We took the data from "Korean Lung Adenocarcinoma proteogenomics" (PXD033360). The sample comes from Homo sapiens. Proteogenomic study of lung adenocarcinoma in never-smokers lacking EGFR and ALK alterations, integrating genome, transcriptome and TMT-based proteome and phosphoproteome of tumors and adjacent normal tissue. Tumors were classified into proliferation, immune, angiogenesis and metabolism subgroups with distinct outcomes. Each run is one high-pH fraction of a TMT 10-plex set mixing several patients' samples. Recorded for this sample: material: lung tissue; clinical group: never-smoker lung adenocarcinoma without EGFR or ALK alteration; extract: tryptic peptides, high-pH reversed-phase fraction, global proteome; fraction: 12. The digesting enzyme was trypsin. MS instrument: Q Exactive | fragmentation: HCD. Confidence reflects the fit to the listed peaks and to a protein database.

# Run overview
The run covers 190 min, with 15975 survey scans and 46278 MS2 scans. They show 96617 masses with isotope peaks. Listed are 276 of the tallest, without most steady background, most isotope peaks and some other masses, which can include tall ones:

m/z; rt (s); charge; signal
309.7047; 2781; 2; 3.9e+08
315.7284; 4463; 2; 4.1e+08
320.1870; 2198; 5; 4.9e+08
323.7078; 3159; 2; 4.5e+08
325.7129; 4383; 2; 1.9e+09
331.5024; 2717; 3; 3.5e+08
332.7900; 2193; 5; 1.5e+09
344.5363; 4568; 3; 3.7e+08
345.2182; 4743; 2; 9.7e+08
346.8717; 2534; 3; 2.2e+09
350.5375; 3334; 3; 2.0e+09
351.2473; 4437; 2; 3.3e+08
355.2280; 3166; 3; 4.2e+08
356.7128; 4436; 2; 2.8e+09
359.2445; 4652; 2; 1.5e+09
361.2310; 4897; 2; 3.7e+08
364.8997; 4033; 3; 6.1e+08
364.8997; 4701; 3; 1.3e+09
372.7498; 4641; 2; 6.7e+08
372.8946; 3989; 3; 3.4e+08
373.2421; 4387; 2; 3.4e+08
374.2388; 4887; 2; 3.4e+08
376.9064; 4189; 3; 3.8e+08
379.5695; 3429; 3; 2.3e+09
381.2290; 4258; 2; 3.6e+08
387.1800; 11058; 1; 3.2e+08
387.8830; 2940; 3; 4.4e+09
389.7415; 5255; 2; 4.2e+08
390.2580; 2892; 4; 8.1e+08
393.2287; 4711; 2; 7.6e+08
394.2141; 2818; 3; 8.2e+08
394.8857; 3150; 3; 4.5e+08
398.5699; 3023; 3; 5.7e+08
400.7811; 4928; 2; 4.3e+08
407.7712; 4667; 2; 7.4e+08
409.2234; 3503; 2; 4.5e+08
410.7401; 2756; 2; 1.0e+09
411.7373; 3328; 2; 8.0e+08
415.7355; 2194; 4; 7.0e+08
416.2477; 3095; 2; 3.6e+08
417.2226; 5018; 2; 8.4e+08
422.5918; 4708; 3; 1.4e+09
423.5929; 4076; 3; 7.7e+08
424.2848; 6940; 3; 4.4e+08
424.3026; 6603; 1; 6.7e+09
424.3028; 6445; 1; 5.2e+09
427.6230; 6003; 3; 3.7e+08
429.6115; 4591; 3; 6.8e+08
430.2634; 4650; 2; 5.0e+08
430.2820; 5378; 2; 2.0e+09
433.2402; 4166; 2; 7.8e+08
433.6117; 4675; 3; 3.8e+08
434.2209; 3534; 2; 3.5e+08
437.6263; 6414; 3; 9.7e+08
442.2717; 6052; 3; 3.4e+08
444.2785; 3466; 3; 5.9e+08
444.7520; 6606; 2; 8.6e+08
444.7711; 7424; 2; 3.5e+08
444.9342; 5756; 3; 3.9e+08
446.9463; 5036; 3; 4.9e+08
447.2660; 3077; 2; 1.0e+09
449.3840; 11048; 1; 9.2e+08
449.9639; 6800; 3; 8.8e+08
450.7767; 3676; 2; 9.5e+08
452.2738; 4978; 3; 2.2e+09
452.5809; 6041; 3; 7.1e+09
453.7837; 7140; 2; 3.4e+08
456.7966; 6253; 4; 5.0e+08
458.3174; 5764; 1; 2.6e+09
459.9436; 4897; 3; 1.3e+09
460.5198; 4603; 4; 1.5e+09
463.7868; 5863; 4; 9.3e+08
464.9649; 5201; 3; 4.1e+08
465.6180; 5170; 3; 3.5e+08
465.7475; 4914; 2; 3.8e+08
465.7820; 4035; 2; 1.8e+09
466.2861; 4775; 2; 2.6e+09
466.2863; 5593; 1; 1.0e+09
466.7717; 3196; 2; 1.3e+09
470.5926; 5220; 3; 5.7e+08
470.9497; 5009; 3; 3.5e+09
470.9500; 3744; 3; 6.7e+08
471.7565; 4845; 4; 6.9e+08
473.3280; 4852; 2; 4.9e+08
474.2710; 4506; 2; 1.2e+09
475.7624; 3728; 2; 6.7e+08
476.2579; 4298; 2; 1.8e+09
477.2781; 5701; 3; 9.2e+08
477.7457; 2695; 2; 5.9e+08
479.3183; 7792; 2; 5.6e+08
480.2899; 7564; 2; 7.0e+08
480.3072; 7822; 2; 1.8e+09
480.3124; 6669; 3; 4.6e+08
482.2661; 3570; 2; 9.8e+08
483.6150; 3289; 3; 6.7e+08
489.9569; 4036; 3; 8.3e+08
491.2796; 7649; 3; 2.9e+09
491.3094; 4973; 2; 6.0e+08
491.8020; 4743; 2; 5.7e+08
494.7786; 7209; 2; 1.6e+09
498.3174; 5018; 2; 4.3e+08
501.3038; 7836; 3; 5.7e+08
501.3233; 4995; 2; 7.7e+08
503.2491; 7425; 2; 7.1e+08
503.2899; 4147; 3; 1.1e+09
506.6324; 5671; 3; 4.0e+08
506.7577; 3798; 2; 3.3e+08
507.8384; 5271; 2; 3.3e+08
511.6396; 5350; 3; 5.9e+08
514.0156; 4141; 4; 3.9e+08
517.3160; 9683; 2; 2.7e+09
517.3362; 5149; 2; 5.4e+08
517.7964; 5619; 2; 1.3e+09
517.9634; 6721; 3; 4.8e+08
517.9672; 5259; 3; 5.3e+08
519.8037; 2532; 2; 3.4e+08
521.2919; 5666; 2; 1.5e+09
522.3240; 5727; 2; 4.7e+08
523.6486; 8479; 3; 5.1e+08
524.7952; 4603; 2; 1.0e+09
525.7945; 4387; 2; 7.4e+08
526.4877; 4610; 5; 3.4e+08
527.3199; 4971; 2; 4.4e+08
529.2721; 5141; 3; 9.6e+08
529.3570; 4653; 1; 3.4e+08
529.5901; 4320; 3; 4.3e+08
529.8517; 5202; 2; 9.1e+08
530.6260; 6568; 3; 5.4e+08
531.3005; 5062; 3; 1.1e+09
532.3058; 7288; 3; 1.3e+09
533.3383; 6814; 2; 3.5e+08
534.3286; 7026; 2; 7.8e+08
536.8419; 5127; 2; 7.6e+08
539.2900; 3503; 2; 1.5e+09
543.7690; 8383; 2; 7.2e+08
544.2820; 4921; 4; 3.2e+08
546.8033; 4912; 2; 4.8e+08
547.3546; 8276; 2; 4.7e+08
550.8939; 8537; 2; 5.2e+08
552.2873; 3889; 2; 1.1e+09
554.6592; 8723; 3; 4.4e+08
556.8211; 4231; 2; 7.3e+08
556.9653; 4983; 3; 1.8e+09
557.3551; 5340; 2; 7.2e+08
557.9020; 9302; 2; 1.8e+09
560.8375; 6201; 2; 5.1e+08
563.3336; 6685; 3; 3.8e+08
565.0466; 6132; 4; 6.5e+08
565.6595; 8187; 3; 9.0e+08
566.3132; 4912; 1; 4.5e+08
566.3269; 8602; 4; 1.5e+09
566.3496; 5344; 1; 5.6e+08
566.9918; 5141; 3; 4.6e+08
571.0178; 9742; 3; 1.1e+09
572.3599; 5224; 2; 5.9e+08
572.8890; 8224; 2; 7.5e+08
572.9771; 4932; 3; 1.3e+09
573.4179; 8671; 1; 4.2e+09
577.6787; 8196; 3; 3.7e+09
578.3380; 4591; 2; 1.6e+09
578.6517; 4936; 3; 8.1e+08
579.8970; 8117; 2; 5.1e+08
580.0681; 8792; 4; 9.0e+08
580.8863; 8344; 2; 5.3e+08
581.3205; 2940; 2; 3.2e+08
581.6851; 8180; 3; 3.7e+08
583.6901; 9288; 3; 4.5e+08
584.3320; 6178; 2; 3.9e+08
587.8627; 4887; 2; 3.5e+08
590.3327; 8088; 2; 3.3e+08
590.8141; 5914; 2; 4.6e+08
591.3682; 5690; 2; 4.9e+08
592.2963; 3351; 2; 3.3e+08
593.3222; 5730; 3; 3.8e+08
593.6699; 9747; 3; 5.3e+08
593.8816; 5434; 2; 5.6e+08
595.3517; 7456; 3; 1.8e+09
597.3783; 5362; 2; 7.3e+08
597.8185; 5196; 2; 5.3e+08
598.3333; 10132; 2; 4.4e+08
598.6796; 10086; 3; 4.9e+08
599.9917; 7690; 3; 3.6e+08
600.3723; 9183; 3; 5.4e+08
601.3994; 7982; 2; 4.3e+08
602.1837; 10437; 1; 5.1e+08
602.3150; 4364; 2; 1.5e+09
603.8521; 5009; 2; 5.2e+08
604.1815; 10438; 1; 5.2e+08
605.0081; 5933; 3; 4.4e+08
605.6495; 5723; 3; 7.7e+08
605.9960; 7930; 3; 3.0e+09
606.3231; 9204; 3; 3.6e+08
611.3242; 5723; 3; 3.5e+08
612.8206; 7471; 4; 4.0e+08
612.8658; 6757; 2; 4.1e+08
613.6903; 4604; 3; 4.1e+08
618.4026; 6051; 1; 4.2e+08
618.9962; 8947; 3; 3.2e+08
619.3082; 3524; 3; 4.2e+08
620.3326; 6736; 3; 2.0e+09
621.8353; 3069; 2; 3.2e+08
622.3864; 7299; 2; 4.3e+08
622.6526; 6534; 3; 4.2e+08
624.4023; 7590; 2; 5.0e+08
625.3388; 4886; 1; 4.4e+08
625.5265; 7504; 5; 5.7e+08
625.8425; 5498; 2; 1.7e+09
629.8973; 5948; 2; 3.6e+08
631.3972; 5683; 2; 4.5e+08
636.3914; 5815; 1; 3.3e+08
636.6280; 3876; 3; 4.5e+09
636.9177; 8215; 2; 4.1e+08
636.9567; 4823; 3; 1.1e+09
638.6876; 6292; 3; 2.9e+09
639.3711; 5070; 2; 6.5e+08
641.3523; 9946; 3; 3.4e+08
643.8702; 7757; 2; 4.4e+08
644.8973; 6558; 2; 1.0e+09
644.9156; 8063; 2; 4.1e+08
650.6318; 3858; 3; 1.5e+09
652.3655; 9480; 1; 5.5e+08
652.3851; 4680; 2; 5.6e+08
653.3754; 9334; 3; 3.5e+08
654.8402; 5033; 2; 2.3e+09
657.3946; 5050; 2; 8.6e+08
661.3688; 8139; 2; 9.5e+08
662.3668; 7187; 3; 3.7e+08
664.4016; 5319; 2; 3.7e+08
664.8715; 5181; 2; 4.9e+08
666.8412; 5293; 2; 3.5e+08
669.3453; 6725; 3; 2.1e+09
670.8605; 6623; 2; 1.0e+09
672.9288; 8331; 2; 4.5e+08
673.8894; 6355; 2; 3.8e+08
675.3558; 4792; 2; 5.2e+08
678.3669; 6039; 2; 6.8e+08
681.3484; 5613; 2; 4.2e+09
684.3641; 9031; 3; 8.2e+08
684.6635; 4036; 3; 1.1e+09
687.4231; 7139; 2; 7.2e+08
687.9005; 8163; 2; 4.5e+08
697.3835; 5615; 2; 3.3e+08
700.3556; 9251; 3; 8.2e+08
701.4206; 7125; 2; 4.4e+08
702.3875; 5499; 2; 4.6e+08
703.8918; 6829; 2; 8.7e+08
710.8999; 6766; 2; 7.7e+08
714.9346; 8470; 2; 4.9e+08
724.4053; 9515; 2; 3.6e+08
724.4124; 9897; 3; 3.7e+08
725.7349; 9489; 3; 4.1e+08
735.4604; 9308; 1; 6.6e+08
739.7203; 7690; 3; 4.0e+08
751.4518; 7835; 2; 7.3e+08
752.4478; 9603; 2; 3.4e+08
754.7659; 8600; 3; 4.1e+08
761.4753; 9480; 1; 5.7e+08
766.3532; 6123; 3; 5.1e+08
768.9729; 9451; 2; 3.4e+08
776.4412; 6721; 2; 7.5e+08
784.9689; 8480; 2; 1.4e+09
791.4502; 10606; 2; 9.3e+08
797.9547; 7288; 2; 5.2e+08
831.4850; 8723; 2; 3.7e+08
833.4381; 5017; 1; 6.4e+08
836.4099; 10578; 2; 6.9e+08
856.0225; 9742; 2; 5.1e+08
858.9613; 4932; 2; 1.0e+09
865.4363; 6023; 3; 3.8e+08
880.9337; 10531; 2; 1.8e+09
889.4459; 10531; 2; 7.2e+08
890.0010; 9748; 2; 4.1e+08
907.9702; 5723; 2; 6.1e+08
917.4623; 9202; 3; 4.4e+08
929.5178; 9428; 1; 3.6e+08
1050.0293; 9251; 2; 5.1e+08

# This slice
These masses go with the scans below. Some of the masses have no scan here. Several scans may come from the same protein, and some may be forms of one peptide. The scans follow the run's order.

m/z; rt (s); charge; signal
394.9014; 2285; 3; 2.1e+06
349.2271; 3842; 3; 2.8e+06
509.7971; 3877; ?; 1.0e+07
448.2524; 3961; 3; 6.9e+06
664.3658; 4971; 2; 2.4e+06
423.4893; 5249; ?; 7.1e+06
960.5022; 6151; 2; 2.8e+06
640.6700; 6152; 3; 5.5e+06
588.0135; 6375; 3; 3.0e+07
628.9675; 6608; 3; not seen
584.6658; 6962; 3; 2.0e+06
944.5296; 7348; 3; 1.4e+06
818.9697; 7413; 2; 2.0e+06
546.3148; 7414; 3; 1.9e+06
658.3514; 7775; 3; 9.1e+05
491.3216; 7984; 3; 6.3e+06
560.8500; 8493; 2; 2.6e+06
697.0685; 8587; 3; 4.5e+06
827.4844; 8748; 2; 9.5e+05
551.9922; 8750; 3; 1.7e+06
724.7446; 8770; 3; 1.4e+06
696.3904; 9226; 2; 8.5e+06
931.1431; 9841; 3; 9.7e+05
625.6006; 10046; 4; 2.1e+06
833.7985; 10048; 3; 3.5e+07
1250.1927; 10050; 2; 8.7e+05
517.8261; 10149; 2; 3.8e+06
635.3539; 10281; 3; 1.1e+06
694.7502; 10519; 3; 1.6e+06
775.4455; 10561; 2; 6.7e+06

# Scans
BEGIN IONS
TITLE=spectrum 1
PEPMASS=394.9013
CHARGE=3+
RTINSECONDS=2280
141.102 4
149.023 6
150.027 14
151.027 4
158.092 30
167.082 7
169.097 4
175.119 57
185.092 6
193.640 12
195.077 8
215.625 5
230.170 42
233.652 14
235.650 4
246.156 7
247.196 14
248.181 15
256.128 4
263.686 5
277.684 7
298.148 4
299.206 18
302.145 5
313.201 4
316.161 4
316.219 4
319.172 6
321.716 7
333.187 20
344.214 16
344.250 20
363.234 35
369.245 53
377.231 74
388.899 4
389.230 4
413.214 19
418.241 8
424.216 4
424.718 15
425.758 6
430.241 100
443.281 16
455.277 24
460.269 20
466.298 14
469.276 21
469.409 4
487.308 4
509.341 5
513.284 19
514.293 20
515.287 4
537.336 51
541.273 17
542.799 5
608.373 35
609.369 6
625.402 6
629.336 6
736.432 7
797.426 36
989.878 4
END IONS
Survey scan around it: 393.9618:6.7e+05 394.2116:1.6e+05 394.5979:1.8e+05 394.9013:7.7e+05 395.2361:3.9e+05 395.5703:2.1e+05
Marked peaks:
* 141.102 = PA-CO internal
* 158.092 = y1-NH3
* 167.082 = PS-H2O internal
* 169.097 = PA internal
* 175.119 = y1
* 185.092 = PS internal
* 193.640 = b1++
* 215.625 = y4++
* 230.170 = intact tag
* 233.652 = b2-NH3++
* 246.156 = y2
* 256.128 = PSA internal
* 277.684 = b3++
* 313.201 = b4++
* 316.161 = y3-NH3
* 333.187 = y3
* 377.231 = b5++
* 388.899 = precursor-H2O+++
* 389.230 = precursor-NH3+++
* 413.214 = y4-NH3
* 425.758 = b6++
* 430.241 = y4
* 460.269 = b7-H2O++
* 466.298 = b2-NH3
* 469.276 = b7++
* 537.336 = b3-NH3
* 541.273 = y5-NH3
* 608.373 = b4-NH3
* 625.402 = b4
* 629.336 = y6
* 736.432 = b5-NH3
* 797.426 = y8
Assignment: [+229.1629]-RPAAQPSAR, near certain, 99%
Source protein: Mitochondrial carrier homolog 1 (MTCH1, Q9NZJ7)

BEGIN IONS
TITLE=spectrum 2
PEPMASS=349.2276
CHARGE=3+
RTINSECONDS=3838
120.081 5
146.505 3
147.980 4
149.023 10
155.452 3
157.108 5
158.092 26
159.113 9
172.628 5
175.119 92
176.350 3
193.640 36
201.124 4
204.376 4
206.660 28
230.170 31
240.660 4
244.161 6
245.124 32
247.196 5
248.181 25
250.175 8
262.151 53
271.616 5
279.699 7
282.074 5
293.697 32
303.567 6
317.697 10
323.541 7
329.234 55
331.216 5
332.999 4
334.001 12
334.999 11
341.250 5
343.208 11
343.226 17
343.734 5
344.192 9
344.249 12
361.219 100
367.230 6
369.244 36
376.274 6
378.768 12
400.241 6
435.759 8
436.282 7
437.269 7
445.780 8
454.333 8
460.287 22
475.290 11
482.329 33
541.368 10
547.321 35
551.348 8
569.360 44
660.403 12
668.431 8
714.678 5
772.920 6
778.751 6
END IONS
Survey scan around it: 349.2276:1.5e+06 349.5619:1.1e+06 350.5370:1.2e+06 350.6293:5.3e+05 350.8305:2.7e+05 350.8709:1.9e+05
Marked peaks:
* 157.108 = y1-H2O
* 158.092 = y1-NH3
* 175.119 = y1
* 193.640 = b1++
* 201.124 = LS internal
* 230.170 = intact tag
* 245.124 = y2-NH3
* 262.151 = y2
* 293.697 = b3++
* 343.208 = y3-H2O
* 344.192 = y3-NH3
* 361.219 = y3
* 436.282 = b6++
* 460.287 = y4
* 482.329 = b2-NH3
* 547.321 = y5
* 569.360 = b3-NH3
* 660.403 = y6
* 668.431 = b4-NH3
Assignment: [+229.1629]-RLSVVSR, near certain, 99%
Source protein: RNA-binding protein 45 (RBM45, Q8IUH3)

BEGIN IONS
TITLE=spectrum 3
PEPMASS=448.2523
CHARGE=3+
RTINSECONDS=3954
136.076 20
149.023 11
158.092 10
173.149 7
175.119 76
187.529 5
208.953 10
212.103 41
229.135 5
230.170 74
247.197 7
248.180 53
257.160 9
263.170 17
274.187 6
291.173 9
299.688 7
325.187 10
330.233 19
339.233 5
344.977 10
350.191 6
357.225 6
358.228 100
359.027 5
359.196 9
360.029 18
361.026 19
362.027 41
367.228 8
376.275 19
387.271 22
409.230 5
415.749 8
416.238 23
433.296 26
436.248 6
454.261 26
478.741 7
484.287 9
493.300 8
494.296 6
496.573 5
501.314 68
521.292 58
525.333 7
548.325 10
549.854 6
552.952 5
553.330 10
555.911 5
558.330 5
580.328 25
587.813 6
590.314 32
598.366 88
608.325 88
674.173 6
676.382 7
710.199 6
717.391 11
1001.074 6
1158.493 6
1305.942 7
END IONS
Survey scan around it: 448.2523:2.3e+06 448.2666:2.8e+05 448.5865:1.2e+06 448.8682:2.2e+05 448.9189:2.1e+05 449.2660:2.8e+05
Marked peaks:
* 136.076 = imm. Y
* 158.092 = y1-NH3
* 175.119 = y1
* 212.103 = PN internal
* 230.170 = intact tag
* 257.160 = y2-NH3
* 274.187 = y2
* 291.173 = y5-NH3++
* 299.688 = y5++
* 325.187 = PNI internal
* 330.233 = a1
* 358.228 = b1
* 387.271 = y3
* 478.741 = b6++
* 484.287 = y4-NH3
* 493.300 = a2
* 501.314 = y4
* 521.292 = b2
* 580.328 = a3
* 590.314 = b3-H2O
* 598.366 = y5
* 608.325 = b3
Assignment: [+229.1629]-QYSHPNIVR, near certain, 99%
Source protein: Tyrosine-protein kinase Fes/Fps (FES, P07332)

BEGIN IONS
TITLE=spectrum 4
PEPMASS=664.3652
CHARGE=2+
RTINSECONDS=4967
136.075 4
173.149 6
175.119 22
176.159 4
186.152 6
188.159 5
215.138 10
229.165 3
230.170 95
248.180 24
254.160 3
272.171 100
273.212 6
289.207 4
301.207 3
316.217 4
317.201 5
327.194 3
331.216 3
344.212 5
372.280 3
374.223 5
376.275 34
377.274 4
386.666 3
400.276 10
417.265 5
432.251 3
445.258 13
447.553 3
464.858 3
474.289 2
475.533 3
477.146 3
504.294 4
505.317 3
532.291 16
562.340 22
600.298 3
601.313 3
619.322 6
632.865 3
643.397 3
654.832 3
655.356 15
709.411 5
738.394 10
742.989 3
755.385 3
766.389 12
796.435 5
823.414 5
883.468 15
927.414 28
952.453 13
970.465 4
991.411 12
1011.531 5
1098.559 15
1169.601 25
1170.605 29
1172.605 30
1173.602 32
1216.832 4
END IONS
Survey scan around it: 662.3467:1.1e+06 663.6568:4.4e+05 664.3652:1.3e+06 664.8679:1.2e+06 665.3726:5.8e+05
Marked peaks:
* 230.170 = intact tag
* 289.207 = a1
* 317.201 = b1
* 374.223 = b2
* 376.275 = y1
* 417.265 = a3
* 445.258 = b3
* 504.294 = a4
* 505.317 = y2
* 532.291 = b4
* 562.340 = y3
* 601.313 = b5-H2O
* 619.322 = b5
* 655.356 = precursor-H2O++
* 709.411 = y4
* 738.394 = a6
* 766.389 = b6
* 796.435 = y5
* 823.414 = b7
* 883.468 = y6
* 952.453 = b8
* 1011.531 = y8
Assignment: [+229.1629]-SGASSFGEK[+229.1629], near certain, 99%
Source protein: Mediator of RNA polymerase II transcription subunit 16 (MED16, Q9Y2X0)

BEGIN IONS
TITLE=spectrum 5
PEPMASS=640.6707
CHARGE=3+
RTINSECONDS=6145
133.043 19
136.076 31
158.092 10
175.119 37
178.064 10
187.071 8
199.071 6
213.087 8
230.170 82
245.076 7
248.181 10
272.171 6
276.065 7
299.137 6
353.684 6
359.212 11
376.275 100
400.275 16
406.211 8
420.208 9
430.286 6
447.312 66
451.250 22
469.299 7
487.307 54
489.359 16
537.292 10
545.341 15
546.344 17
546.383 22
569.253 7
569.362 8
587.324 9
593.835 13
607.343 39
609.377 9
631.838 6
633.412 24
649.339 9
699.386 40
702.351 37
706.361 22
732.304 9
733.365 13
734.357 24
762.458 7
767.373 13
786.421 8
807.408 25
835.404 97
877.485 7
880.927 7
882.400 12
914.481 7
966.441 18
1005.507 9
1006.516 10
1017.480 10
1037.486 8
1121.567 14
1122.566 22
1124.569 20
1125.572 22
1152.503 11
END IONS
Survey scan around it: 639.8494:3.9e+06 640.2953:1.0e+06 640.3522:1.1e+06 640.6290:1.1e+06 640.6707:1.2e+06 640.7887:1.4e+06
Marked peaks:
* 230.170 = intact tag
* 376.275 = y1
* 400.275 = b2
* 469.299 = b3-H2O
* 487.307 = b3
* 489.359 = y2
* 546.383 = y3
* 633.412 = y4
* 699.386 = b5
* 762.458 = y5
* 786.421 = b6
* 877.485 = y6
* 914.481 = b7
* 1006.516 = y7
Assignment: [+229.1629]-GLSPDSQEDESGIK[+229.1629], near certain, 99%
Source protein: Acyl-protein thioesterase 1 (LYPLA1, O75608)

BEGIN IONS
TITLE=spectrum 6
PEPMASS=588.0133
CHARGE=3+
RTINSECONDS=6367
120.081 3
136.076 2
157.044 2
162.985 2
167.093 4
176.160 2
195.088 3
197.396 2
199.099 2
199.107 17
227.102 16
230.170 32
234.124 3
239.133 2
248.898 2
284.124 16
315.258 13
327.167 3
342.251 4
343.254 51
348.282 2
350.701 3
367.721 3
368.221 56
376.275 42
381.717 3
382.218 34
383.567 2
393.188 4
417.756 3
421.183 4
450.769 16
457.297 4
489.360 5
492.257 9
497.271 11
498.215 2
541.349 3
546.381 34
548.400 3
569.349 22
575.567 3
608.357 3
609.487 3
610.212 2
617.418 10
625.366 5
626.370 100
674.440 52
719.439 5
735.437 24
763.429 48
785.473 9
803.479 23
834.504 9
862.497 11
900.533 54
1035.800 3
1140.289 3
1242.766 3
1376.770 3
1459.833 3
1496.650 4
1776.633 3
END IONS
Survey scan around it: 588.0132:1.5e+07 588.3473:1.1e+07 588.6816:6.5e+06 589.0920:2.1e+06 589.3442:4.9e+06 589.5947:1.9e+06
Marked peaks:
* 167.093 = GH-CO internal
* 195.088 = GH internal
* 199.107 = PE-CO internal
* 227.102 = PE internal
* 230.170 = intact tag
* 284.124 = PEG internal
* 315.258 = a1
* 343.254 = b1
* 376.275 = y1
* 382.218 = b5++
* 421.183 = PEGH internal
* 450.769 = y7++
* 489.360 = y2
* 541.349 = a3
* 546.381 = y3
* 569.349 = b3
* 608.357 = b4-H2O
* 617.418 = y4
* 626.370 = b4
* 674.440 = y5
* 735.437 = a5
* 763.429 = b5
* 785.473 = y6-H2O
* 803.479 = y6
* 834.504 = a6
* 862.497 = b6
* 900.533 = y7
Assignment: [+229.1629]-LPEGHVPEGAGLK[+229.1629], near certain, 99%
Source protein: Protein AHNAK2 (AHNAK2, Q8IVF2)

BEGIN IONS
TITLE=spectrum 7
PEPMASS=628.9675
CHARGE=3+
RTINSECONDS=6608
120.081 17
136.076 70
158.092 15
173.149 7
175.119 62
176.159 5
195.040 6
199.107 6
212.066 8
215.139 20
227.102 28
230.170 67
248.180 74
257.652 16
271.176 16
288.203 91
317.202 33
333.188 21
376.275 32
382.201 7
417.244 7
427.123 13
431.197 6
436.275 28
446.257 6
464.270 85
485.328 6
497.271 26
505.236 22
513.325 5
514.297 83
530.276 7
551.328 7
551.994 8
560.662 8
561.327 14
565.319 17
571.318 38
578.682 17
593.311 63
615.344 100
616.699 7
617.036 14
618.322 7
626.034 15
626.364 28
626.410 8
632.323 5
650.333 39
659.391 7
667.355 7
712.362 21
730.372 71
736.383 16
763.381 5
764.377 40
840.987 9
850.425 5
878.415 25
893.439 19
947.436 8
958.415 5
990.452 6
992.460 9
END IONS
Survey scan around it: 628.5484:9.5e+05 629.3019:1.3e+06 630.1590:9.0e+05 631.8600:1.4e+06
Marked peaks:
* 120.081 = imm. F
* 136.076 = imm. Y
* 158.092 = y1-NH3
* 175.119 = y1
* 199.107 = TP internal
* 227.102 = PE internal
* 230.170 = intact tag
* 257.652 = y4++
* 271.176 = y2-NH3
* 288.203 = y2
* 317.202 = b1
* 417.244 = y3
* 436.275 = a2
* 446.257 = b2-H2O
* 464.270 = b2
* 497.271 = y4-NH3
* 514.297 = y4
* 565.319 = a3
* 593.311 = b3
* 615.344 = y5
* 632.323 = b4-H2O
* 650.333 = b4
* 712.362 = y6-H2O
* 730.372 = y6
* 736.383 = a5
* 764.377 = b5
* 850.425 = a6
* 878.415 = b6
* 893.439 = y7
* 990.452 = y8-NH3
* 992.460 = b7
Assignment: [+229.1629]-SFEGNNNYDTPELR, near certain, 99%
Source protein: Neuropilin-1 (NRP1, O14786)

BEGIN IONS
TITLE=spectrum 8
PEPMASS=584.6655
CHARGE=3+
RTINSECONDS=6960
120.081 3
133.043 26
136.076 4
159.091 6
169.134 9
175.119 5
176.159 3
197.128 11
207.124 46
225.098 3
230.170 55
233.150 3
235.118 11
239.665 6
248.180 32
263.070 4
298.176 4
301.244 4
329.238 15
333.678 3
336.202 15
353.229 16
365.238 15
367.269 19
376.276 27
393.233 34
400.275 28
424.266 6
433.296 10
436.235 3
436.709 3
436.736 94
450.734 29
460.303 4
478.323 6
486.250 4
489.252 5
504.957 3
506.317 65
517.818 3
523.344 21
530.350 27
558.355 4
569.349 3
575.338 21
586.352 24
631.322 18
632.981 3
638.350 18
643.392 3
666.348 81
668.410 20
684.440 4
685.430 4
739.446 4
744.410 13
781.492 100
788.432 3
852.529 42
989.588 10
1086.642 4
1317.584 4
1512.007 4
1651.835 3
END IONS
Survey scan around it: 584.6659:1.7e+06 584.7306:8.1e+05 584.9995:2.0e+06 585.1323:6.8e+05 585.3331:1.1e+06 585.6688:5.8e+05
Marked peaks:
* 133.043 = imm. C(cam)
* 136.076 = imm. Y
* 230.170 = intact tag
* 233.150 = y2
* 298.176 = PVT internal
* 353.229 = PVR internal
* 365.238 = a1
* 393.233 = b1
* 424.266 = APVR internal
* 450.734 = b5++
* 478.323 = a2
* 486.250 = b6++
* 506.317 = b2
* 638.350 = a3
* 666.348 = b3
* 684.440 = y6
* 781.492 = y7
* 852.529 = y8
* 989.588 = y9
* 1086.642 = y10
Assignment: [+229.1629]-YIC[+57.0215]PHAPVRPVTL, near certain, 99%
Source protein: Acyl-protein thioesterase 1 (LYPLA1, O75608)

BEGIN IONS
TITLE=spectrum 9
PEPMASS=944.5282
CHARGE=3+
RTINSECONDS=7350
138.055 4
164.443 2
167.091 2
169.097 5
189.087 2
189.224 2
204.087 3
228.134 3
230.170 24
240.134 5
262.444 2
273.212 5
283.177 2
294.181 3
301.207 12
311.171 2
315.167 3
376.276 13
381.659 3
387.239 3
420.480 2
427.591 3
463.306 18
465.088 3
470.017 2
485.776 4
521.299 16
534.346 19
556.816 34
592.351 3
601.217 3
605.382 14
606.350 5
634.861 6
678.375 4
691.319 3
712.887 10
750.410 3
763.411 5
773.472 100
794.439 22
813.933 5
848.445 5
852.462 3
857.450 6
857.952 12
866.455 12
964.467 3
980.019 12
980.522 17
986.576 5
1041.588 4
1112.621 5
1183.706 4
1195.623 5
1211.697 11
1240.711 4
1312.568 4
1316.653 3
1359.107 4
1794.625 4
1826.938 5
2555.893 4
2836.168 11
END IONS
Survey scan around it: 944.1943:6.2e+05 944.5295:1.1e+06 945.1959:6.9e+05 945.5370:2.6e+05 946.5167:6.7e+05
Marked peaks:
* 169.097 = PA internal
* 189.087 = ST internal
* 228.134 = IN internal
* 230.170 = intact tag
* 240.134 = PAA internal
* 311.171 = NVP internal
* 315.167 = SIN internal
* 376.276 = y1
* 387.239 = y6++
* 463.306 = y2
* 485.776 = b7++
* 521.299 = b8++
* 534.346 = y3
* 556.816 = b9++
* 605.382 = y4
* 606.350 = b10++
* 634.861 = b11++
* 678.375 = b12++
* 712.887 = b13-H2O++
* 763.411 = b14-H2O++
* 773.472 = y6
* 813.933 = b15-H2O++
* 857.450 = b16-H2O++
* 857.952 = b16-NH3++
* 866.455 = b16++
* 980.019 = b18++
* 980.522 = b18++ 13C
* 986.576 = y8
* 1041.588 = b8
* 1112.621 = b9
* 1183.706 = a10
* 1211.697 = b10
Assignment: [+229.1629]-ERAELAAAAVGSSTTSINVPAAASK[+229.1629] as its M+1 isotope, near certain, 99%
Source protein: Gamma-tubulin complex component 2 (TUBGCP2, Q9BSJ2)

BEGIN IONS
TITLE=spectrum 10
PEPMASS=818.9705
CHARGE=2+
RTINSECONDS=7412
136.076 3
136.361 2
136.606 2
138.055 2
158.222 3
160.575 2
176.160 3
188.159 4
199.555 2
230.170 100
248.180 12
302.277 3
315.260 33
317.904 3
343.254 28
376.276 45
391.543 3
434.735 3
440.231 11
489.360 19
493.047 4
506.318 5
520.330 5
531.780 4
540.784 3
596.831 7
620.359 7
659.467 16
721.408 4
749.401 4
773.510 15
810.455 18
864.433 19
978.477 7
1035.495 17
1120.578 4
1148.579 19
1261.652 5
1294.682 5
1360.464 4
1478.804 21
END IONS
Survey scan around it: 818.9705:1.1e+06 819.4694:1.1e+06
Marked peaks:
* 136.076 = imm. Y
* 230.170 = intact tag
* 315.260 = a1
* 343.254 = b1
* 376.276 = y1
* 489.360 = y2
* 506.318 = b2
* 620.359 = b3
* 659.467 = y4
* 721.408 = a4
* 749.401 = b4
* 773.510 = y5
* 810.455 = precursor-NH3++
* 864.433 = b5
* 978.477 = b6
* 1035.495 = b7
* 1120.578 = a8
* 1148.579 = b8
* 1261.652 = b9
* 1294.682 = y9
Assignment: [+229.1629]-IYNEDNGIIK[+229.1629], near certain, 99%
Source protein: Large ribosomal subunit protein uL4 (RPL4, P36578)

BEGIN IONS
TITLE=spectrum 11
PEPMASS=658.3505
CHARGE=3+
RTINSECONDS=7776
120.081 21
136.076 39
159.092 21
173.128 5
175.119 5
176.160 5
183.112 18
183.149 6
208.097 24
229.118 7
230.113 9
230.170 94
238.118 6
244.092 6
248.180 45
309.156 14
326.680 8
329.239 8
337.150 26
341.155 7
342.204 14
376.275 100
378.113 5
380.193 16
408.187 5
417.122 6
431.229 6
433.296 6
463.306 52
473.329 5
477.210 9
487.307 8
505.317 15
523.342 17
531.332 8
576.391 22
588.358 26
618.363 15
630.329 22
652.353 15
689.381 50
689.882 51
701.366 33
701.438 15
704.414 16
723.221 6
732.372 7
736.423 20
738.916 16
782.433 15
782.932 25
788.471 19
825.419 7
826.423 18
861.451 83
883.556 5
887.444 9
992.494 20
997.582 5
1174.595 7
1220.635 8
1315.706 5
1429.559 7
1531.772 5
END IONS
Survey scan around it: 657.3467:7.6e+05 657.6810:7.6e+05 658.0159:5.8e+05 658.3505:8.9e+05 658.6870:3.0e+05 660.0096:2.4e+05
Marked peaks:
* 230.170 = intact tag
* 326.680 = y3++
* 329.239 = b1
* 376.275 = y1
* 487.307 = y2-H2O
* 505.317 = y2
* 531.332 = b3
* 588.358 = y3-CH4SO
* 618.363 = b4
* 652.353 = y3
* 701.438 = y4-CH4SO
* 788.471 = y5-CH4SO
* 861.451 = b6
Assignment: [+229.1629]-VTTSQDM[+15.9949]LSIM[+15.9949]EK[+229.1629], near certain, 99%
Source protein: Plasma protease C1 inhibitor (SERPING1, P05155)

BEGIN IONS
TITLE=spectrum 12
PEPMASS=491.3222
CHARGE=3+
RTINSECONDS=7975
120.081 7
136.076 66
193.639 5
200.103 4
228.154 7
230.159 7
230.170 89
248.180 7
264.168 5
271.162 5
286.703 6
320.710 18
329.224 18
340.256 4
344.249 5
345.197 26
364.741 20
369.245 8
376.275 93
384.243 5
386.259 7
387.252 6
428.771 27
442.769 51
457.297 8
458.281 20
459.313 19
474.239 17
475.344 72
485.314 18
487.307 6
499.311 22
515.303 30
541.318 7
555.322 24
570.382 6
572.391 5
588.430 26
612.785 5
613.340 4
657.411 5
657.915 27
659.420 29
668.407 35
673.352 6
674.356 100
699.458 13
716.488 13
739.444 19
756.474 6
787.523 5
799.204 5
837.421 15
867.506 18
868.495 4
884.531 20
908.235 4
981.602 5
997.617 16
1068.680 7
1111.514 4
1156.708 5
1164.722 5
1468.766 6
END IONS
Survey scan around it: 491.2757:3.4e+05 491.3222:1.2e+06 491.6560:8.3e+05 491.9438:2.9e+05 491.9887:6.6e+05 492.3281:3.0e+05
Marked peaks:
* 193.639 = b1++
* 230.170 = intact tag
* 376.275 = y1
* 442.769 = b5++
* 475.344 = y2
* 485.314 = precursor-H2O+++
* 499.311 = b6++
* 555.322 = b2-NH3
* 588.430 = y3
* 668.407 = b3-NH3
* 699.458 = y4-NH3
* 716.488 = y4
* 739.444 = b4-NH3
* 756.474 = b4
* 787.523 = y5
* 867.506 = b5-NH3
* 884.531 = b5
* 997.617 = b6
Assignment: [+229.1629]-RWLAQLVK[+229.1629], near certain, 99%
Source protein: CCR4-NOT transcription complex subunit 9 (CNOT9, Q92600)

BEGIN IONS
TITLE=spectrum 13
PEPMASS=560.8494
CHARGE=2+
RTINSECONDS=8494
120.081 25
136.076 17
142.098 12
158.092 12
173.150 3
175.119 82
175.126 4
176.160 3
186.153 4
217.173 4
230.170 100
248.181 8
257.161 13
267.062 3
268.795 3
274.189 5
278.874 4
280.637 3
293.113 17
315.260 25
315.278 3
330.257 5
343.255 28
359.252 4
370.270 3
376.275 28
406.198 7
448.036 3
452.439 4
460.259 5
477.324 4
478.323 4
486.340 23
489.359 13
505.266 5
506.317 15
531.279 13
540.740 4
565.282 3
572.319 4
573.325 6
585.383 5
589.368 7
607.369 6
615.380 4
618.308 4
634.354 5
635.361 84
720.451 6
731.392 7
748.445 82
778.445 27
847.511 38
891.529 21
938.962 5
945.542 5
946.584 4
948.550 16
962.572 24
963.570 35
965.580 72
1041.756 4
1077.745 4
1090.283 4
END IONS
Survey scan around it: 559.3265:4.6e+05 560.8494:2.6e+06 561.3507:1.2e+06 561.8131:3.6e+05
Marked peaks:
* 136.076 = imm. Y
* 158.092 = y1-NH3
* 175.119 = y1
* 230.170 = intact tag
* 257.161 = y2-NH3
* 274.189 = y2
* 293.113 = YE internal
* 315.260 = a1
* 343.255 = b1
* 406.198 = YEL internal
* 478.323 = a2
* 486.340 = y4
* 505.266 = YELV internal
* 506.317 = b2
* 607.369 = a3
* 615.380 = y5
* 635.361 = b3
* 720.451 = a4
* 748.445 = b4
* 778.445 = y6
* 847.511 = b5
* 946.584 = b6
Assignment: [+229.1629]-LYELVVR, near certain, 99%
Source protein: Laminin subunit beta-2 (LAMB2, P55268)

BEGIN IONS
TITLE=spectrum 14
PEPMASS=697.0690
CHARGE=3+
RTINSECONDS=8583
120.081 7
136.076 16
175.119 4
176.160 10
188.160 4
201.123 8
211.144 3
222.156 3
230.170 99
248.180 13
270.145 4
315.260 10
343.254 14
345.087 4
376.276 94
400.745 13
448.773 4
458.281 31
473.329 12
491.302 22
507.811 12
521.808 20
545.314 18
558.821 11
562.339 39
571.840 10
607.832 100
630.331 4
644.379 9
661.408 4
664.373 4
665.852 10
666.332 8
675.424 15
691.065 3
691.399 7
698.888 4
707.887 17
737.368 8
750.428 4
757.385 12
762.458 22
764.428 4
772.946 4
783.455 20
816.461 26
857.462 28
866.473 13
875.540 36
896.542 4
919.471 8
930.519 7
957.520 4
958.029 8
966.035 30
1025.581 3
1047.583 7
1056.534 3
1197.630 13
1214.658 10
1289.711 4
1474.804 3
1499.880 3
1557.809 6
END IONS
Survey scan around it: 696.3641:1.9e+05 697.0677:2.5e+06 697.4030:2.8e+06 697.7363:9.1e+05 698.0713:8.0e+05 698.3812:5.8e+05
Marked peaks:
* 201.123 = LS internal
* 230.170 = intact tag
* 315.260 = a1
* 343.254 = b1
* 376.276 = y1
* 400.745 = b5++
* 448.773 = b6-NH3++
* 458.281 = b2
* 491.302 = y2
* 521.808 = b7++
* 545.314 = b3
* 562.339 = y3
* 607.832 = b9++
* 644.379 = b4
* 664.373 = b10++
* 675.424 = y4
* 691.065 = precursor-H2O+++
* 691.399 = precursor-H2O+++ 13C
* 698.888 = b11-H2O++
* 707.887 = b11++
* 762.458 = y5
* 764.428 = b12++
* 772.946 = y12++
* 783.455 = b5-NH3
* 816.461 = y13++
* 857.462 = b14++
* 875.540 = y6
* 896.542 = b6-NH3
* 1025.581 = b7-NH3
* 1047.583 = y8
* 1197.630 = b9-NH3
* 1214.658 = b9
* 1289.711 = y10
Assignment: [+229.1629]-LDSVRLEGDLSLADK[+229.1629], near certain, 99%
Source protein: Protein AHNAK2 (AHNAK2, Q8IVF2)

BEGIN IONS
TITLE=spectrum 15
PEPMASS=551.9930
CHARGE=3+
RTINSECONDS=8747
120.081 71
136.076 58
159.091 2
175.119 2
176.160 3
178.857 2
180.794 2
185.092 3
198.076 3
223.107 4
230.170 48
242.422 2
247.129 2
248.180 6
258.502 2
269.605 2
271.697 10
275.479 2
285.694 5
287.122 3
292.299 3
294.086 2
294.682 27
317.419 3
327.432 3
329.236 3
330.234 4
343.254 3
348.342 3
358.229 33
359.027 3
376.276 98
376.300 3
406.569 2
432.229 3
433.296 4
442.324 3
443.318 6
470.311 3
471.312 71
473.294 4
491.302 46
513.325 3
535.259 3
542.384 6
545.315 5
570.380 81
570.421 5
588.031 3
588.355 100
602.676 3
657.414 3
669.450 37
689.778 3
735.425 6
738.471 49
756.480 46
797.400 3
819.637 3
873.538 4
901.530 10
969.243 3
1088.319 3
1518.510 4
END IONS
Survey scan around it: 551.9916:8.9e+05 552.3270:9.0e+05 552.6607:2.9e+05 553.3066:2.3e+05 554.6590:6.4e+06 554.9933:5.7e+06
Marked peaks:
* 120.081 = imm. F
* 136.076 = imm. Y
* 230.170 = intact tag
* 294.682 = y3++
* 330.234 = a1
* 358.229 = b1
* 376.276 = y1
* 443.318 = a2
* 471.312 = b2
* 473.294 = y2-H2O
* 491.302 = y2
* 542.384 = a3
* 570.380 = b3
* 588.355 = y3
* 669.450 = b4
* 735.425 = y4
* 738.471 = b5-H2O
* 756.480 = b5
* 901.530 = b6-H2O
Assignment: [+229.1629]-QLVVSYFPDK[+229.1629], near certain, 99%
Source protein: Transmembrane protein 41A (TMEM41A, Q96HV5)

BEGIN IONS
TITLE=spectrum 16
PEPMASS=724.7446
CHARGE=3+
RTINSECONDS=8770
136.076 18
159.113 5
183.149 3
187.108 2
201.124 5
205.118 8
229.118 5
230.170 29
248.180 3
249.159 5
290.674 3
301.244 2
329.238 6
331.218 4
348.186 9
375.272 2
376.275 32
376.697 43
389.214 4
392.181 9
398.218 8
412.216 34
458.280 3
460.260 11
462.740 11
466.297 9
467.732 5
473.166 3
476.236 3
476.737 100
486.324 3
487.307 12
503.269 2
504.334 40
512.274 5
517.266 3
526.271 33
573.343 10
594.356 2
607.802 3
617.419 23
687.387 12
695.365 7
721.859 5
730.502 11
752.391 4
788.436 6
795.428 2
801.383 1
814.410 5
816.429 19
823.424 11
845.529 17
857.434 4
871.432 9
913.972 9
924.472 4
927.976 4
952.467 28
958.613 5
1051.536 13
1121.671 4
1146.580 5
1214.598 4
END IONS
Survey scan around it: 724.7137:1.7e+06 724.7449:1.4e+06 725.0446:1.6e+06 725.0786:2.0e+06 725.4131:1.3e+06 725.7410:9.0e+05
Marked peaks:
* 136.076 = imm. Y
* 201.124 = EV-CO internal
* 229.118 = EV internal
* 230.170 = intact tag
* 290.674 = b4++
* 301.244 = a1
* 329.238 = b1
* 348.186 = b5++
* 376.275 = y1
* 376.697 = b6++
* 392.181 = EVY internal
* 412.216 = b7++
* 466.297 = b2
* 467.732 = b8-H2O++
* 476.737 = b8++
* 486.324 = y2-H2O
* 487.307 = y2-NH3
* 504.334 = y2
* 517.266 = b9-H2O++
* 526.271 = b9++
* 607.802 = b10++
* 617.419 = y3
* 695.365 = b5
* 721.859 = b12++
* 730.502 = y4
* 752.391 = b6
* 795.428 = a7
* 823.424 = b7
* 845.529 = y5
* 913.972 = y15-NH3++
* 924.472 = a8
* 952.467 = b8
* 958.613 = y6
* 1051.536 = b9
* 1121.671 = y7
* 1214.598 = b10
Assignment: [+229.1629]-VHGGDGAEVYIDLLQK[+229.1629], very likely, 90%
Source protein: Gamma-tubulin complex component 2 (TUBGCP2, Q9BSJ2)

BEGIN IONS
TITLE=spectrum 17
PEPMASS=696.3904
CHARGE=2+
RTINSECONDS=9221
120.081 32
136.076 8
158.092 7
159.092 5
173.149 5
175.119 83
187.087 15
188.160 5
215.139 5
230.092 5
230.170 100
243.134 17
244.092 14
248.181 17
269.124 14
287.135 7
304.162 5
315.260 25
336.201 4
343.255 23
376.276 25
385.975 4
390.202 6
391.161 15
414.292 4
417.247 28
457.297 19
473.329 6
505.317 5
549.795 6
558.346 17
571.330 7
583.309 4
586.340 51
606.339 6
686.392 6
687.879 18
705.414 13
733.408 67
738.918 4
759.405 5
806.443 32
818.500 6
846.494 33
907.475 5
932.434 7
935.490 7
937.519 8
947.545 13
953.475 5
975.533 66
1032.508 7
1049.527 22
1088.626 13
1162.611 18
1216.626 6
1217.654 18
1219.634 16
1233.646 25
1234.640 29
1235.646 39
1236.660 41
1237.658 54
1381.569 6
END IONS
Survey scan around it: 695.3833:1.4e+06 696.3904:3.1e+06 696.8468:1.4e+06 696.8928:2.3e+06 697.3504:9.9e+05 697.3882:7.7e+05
Marked peaks:
* 120.081 = imm. F
* 158.092 = y1-NH3
* 175.119 = y1
* 215.139 = LE-CO internal
* 230.170 = intact tag
* 243.134 = LE internal
* 244.092 = NE internal
* 287.135 = y2-NH3
* 304.162 = y2
* 315.260 = a1
* 343.255 = b1
* 390.202 = EFL internal
* 391.161 = NEF internal
* 417.247 = y3
* 457.297 = b2
* 558.346 = a3
* 586.340 = b3
* 687.879 = precursor-NH3++
* 705.414 = a4
* 733.408 = b4
* 806.443 = y6
* 818.500 = a5
* 846.494 = b5
* 935.490 = y7
* 947.545 = a6
* 975.533 = b6
* 1032.508 = y8-NH3
* 1049.527 = y8
* 1088.626 = b7
* 1217.654 = b8
Assignment: [+229.1629]-LNEFLELER, near certain, 99%
Source protein: Cytospin-B (SPECC1, Q5M775)

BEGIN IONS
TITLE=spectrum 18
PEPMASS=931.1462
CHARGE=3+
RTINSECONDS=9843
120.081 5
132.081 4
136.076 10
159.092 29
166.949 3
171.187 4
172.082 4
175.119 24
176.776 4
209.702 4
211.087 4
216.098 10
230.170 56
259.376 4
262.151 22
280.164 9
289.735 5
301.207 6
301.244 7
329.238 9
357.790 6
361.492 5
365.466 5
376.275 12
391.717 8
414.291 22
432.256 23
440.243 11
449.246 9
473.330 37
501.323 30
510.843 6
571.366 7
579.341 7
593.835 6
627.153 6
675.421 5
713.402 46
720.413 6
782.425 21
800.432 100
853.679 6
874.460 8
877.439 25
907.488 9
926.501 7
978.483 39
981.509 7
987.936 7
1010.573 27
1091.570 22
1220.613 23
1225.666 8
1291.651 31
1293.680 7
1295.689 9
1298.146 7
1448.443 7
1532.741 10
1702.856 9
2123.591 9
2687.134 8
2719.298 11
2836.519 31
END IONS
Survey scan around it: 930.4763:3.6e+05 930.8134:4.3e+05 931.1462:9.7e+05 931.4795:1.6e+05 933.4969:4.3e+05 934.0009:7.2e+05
Marked peaks:
* 159.092 = imm. W
* 175.119 = y1
* 216.098 = SQ internal
* 230.170 = intact tag
* 262.151 = y2
* 301.207 = b1
* 414.291 = b2
* 432.256 = y4
* 473.330 = a3
* 501.323 = b3
* 713.402 = b5
* 782.425 = b6-H2O
* 800.432 = b6
* 877.439 = y8
* 978.483 = y9
* 1010.573 = b8
* 1091.570 = y10
* 1220.613 = y11
* 1225.666 = b10
* 1291.651 = y12
Assignment: [+229.1629]-AISPDSPISQSWAEITSQTEGLSR as its M+2 isotope, near certain, 99%
Source protein: Tyrosine-protein kinase Fes/Fps (FES, P07332)

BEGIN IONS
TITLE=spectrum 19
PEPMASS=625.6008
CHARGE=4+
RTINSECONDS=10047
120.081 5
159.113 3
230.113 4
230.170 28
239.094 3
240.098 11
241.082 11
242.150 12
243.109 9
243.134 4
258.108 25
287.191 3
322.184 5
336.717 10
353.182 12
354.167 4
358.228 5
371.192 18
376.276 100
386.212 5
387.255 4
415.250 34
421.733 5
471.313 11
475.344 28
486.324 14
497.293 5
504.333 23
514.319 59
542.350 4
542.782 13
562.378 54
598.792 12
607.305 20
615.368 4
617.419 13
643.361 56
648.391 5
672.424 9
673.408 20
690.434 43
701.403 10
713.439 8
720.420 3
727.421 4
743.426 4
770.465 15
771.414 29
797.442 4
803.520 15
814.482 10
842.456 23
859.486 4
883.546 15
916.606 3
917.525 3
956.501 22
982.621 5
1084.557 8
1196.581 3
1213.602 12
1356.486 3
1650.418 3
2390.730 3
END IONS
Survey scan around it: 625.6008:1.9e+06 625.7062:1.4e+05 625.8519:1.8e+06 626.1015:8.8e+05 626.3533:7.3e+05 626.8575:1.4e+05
Marked peaks:
* 230.113 = EQ-CO internal
* 230.170 = intact tag
* 240.098 = EQ-H2O internal
* 242.150 = LQ internal
* 243.109 = NQ internal
* 243.134 = EL internal
* 258.108 = EQ internal
* 287.191 = b1
* 336.717 = y4-H2O++
* 353.182 = QEL-H2O internal
* 371.192 = QEL internal
* 376.276 = y1
* 387.255 = a2
* 415.250 = b2
* 475.344 = y2
* 486.324 = a3
* 497.293 = b3-NH3
* 514.319 = b3
* 562.378 = y3
* 615.368 = a4
* 643.361 = b4
* 672.424 = y4-H2O
* 673.408 = y4-NH3
* 690.434 = y4
* 743.426 = a5
* 771.414 = b5
* 803.520 = y5
* 842.456 = b6
* 916.606 = y6
* 956.501 = b7
* 1084.557 = b8
* 1196.581 = b9-NH3
* 1213.602 = b9
Assignment: [+229.1629]-GQVEQANQELQELIQSVK[+229.1629], near certain, 99%
Source protein: Laminin subunit beta-2 (LAMB2, P55268)

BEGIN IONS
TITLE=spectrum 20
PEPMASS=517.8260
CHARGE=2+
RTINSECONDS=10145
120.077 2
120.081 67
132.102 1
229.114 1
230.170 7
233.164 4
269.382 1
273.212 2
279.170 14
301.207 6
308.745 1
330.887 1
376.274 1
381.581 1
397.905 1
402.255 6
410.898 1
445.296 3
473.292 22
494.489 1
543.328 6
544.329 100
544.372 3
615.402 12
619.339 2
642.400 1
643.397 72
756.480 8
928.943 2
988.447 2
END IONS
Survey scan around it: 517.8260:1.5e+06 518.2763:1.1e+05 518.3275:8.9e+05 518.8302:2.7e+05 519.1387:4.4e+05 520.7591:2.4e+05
Marked peaks:
* 120.081 = imm. F
* 132.102 = y1
* 230.170 = intact tag
* 273.212 = a1
* 279.170 = y2
* 301.207 = b1
* 402.255 = b2
* 445.296 = a3
* 473.292 = b3
* 544.329 = b4
* 615.402 = a5
* 643.397 = b5
* 756.480 = b6
Assignment: [+229.1629]-ATAAVIFL, near certain, 99%
Source protein: Acyl-protein thioesterase 1 (LYPLA1, O75608)

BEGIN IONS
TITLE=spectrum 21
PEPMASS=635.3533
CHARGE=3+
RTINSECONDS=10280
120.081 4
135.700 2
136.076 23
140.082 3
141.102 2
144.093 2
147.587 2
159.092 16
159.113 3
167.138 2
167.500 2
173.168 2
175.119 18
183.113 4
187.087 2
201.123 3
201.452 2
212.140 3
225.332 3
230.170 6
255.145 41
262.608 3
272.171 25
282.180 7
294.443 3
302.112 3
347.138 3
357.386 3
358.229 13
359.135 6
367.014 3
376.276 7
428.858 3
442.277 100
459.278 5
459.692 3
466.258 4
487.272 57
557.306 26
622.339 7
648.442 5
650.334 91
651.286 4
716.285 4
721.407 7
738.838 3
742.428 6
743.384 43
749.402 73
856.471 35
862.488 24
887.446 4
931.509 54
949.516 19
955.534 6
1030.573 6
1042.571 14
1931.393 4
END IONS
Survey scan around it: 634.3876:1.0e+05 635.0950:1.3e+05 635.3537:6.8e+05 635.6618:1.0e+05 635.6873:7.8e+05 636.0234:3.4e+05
Marked peaks:
* 136.076 = imm. Y
* 159.092 = imm. W
* 175.119 = y1
* 183.113 = LS-H2O internal
* 201.123 = LS internal
* 230.170 = intact tag
* 255.145 = y2-NH3
* 272.171 = y2
* 302.112 = WD internal
* 358.229 = b1
* 359.135 = WDG internal
* 442.277 = y4
* 459.278 = a2
* 487.272 = b2
* 557.306 = y5
* 622.339 = a3
* 650.334 = b3
* 721.407 = a4
* 743.384 = y6
* 749.402 = b4
* 856.471 = y7
* 862.488 = b5
* 931.509 = b6-H2O
* 949.516 = b6
* 955.534 = y8
* 1030.573 = b7-H2O
* 1042.571 = y9
Assignment: [+229.1629]-QEYVLSVLWDGLPR, near certain, 99%
Source protein: Tyrosine-protein kinase Fes/Fps (FES, P07332)

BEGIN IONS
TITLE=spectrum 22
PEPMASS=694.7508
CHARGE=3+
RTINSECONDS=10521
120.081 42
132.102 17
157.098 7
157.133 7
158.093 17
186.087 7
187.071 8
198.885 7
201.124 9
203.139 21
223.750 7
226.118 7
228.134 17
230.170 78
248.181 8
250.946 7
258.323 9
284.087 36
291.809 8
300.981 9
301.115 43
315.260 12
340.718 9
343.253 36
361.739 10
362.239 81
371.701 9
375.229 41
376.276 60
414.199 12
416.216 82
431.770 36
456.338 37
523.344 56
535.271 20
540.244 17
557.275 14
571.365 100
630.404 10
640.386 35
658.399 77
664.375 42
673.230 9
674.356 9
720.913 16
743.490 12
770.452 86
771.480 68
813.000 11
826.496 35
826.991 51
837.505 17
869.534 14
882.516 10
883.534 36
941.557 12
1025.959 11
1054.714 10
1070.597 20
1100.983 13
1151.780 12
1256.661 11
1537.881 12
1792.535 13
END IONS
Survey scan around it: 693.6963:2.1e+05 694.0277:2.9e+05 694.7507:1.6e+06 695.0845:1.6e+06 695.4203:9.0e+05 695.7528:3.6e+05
Marked peaks:
* 132.102 = y1
* 203.139 = y2
* 230.170 = intact tag
* 315.260 = a1
* 343.253 = b1
* 456.338 = b2
* 571.365 = b3
* 630.404 = a4
* 640.386 = b4-H2O
* 658.399 = b4
* 664.375 = b10++
* 720.913 = b11++
* 743.490 = a5
* 770.452 = b12++
* 771.480 = b5
* 826.991 = b13++
* 883.534 = b14++
* 1070.597 = b8
Assignment: [+229.1629]-LLDSLPSDTRLVLLNAI, near certain, 99%
Source protein: Plasma protease C1 inhibitor (SERPING1, P05155)

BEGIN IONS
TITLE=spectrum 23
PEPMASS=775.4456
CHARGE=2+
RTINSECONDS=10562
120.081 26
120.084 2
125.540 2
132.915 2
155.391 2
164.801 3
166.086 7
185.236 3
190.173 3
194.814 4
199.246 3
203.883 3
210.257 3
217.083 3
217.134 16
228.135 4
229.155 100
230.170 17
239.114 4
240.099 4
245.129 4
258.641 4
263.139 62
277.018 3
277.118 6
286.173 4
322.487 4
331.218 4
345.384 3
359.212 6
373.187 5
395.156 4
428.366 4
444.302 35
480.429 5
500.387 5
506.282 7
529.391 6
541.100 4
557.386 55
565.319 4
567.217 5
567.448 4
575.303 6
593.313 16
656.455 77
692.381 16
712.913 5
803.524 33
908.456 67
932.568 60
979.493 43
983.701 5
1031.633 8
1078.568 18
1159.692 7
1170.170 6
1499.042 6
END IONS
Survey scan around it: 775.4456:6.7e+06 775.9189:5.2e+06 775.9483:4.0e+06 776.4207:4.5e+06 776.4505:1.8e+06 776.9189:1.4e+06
Marked peaks:
* 120.081 = imm. F
* 166.086 = y1
* 228.135 = VQ internal
* 230.170 = intact tag
* 245.129 = y2-H2O
* 263.139 = y2
* 277.118 = FE internal
* 331.218 = b1
* 373.187 = y3-H2O
* 444.302 = b2
* 529.391 = a3
* 557.386 = b3
* 656.455 = b4
* 803.524 = b5
* 932.568 = b6
* 1031.633 = b7
* 1159.692 = b8
Assignment: [+229.1629]-TLLVFEVQQPF, near certain, 99%
Source protein: Plasma protease C1 inhibitor (SERPING1, P05155)

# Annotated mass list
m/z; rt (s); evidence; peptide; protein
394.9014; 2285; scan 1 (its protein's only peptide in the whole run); [+229.1629]-RPAAQPSAR; MTCH1 (rests on one peptide)
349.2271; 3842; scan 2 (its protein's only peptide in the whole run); [+229.1629]-RLSVVSR; RBM45 (rests on one peptide)
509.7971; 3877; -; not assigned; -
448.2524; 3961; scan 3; [+229.1629]-QYSHPNIVR; FES
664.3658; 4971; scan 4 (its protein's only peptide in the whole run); [+229.1629]-SGASSFGEK[+229.1629]; MED16 (rests on one peptide)
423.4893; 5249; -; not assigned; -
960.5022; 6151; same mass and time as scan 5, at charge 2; [+229.1629]-GLSPDSQEDESGIK[+229.1629]; LYPLA1
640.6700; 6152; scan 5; [+229.1629]-GLSPDSQEDESGIK[+229.1629]; LYPLA1
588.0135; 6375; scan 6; [+229.1629]-LPEGHVPEGAGLK[+229.1629]; AHNAK2
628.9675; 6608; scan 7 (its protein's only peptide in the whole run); [+229.1629]-SFEGNNNYDTPELR; NRP1 (rests on one peptide)
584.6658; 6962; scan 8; [+229.1629]-YIC[+57.0215]PHAPVRPVTL; LYPLA1
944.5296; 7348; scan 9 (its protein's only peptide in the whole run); [+229.1629]-ERAELAAAAVGSSTTSINVPAAASK[+229.1629] as its M+1 isotope; TUBGCP2 (rests on one peptide)
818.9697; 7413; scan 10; [+229.1629]-IYNEDNGIIK[+229.1629]; RPL4
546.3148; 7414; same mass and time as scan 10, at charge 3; [+229.1629]-IYNEDNGIIK[+229.1629]; RPL4
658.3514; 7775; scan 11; [+229.1629]-VTTSQDM[+15.9949]LSIM[+15.9949]EK[+229.1629]; SERPING1
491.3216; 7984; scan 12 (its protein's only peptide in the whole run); [+229.1629]-RWLAQLVK[+229.1629]; CNOT9 (rests on one peptide)
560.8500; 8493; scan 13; [+229.1629]-LYELVVR; LAMB2
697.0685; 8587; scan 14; [+229.1629]-LDSVRLEGDLSLADK[+229.1629]; AHNAK2
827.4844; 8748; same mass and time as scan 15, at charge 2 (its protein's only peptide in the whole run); [+229.1629]-QLVVSYFPDK[+229.1629]; TMEM41A (rests on one peptide)
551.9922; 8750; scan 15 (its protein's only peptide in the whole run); [+229.1629]-QLVVSYFPDK[+229.1629]; TMEM41A (rests on one peptide)
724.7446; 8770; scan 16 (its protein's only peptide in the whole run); [+229.1629]-VHGGDGAEVYIDLLQK[+229.1629]; TUBGCP2 (rests on one peptide)
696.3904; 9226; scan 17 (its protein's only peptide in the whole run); [+229.1629]-LNEFLELER; SPECC1 (rests on one peptide)
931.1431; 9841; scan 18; [+229.1629]-AISPDSPISQSWAEITSQTEGLSR as its M+2 isotope; FES
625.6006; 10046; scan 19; [+229.1629]-GQVEQANQELQELIQSVK[+229.1629]; LAMB2
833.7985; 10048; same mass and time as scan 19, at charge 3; [+229.1629]-GQVEQANQELQELIQSVK[+229.1629]; LAMB2
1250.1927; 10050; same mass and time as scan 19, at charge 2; [+229.1629]-GQVEQANQELQELIQSVK[+229.1629]; LAMB2
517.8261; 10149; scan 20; [+229.1629]-ATAAVIFL; LYPLA1
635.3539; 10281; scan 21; [+229.1629]-QEYVLSVLWDGLPR; FES
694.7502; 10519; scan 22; [+229.1629]-LLDSLPSDTRLVLLNAI; SERPING1
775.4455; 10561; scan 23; [+229.1629]-TLLVFEVQQPF; SERPING1

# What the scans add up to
- Scans 3, 18 and 21: 3 peptides of Tyrosine-protein kinase Fes/Fps (FES, P07332). These scans cover residues 62-85, 489-502 and 613-621 of its 822 residues.
- Scans 5, 8 and 20: 3 peptides of Acyl-protein thioesterase 1 (LYPLA1, O75608). These scans cover residues 20-27, 51-63 and 77-90 of its 230 residues.
- Scans 6 and 14: 2 peptides of Protein AHNAK2 (AHNAK2, Q8IVF2). These scans cover residues 1800-1814 and 2056-2068 of its 5795 residues.
- Scans 9 and 16: 2 peptides of Gamma-tubulin complex component 2 (TUBGCP2, Q9BSJ2). These scans cover residues 19-34 and 104-128 of its 902 residues.
- Scans 11, 22 and 23: 3 peptides of Plasma protease C1 inhibitor (SERPING1, P05155). These scans cover residues 277-293, 403-415 and 467-477 of its 500 residues.
- Scans 13 and 19: 2 peptides of Laminin subunit beta-2 (LAMB2, P55268). These scans cover residues 274-280 and 1503-1520 of its 1798 residues.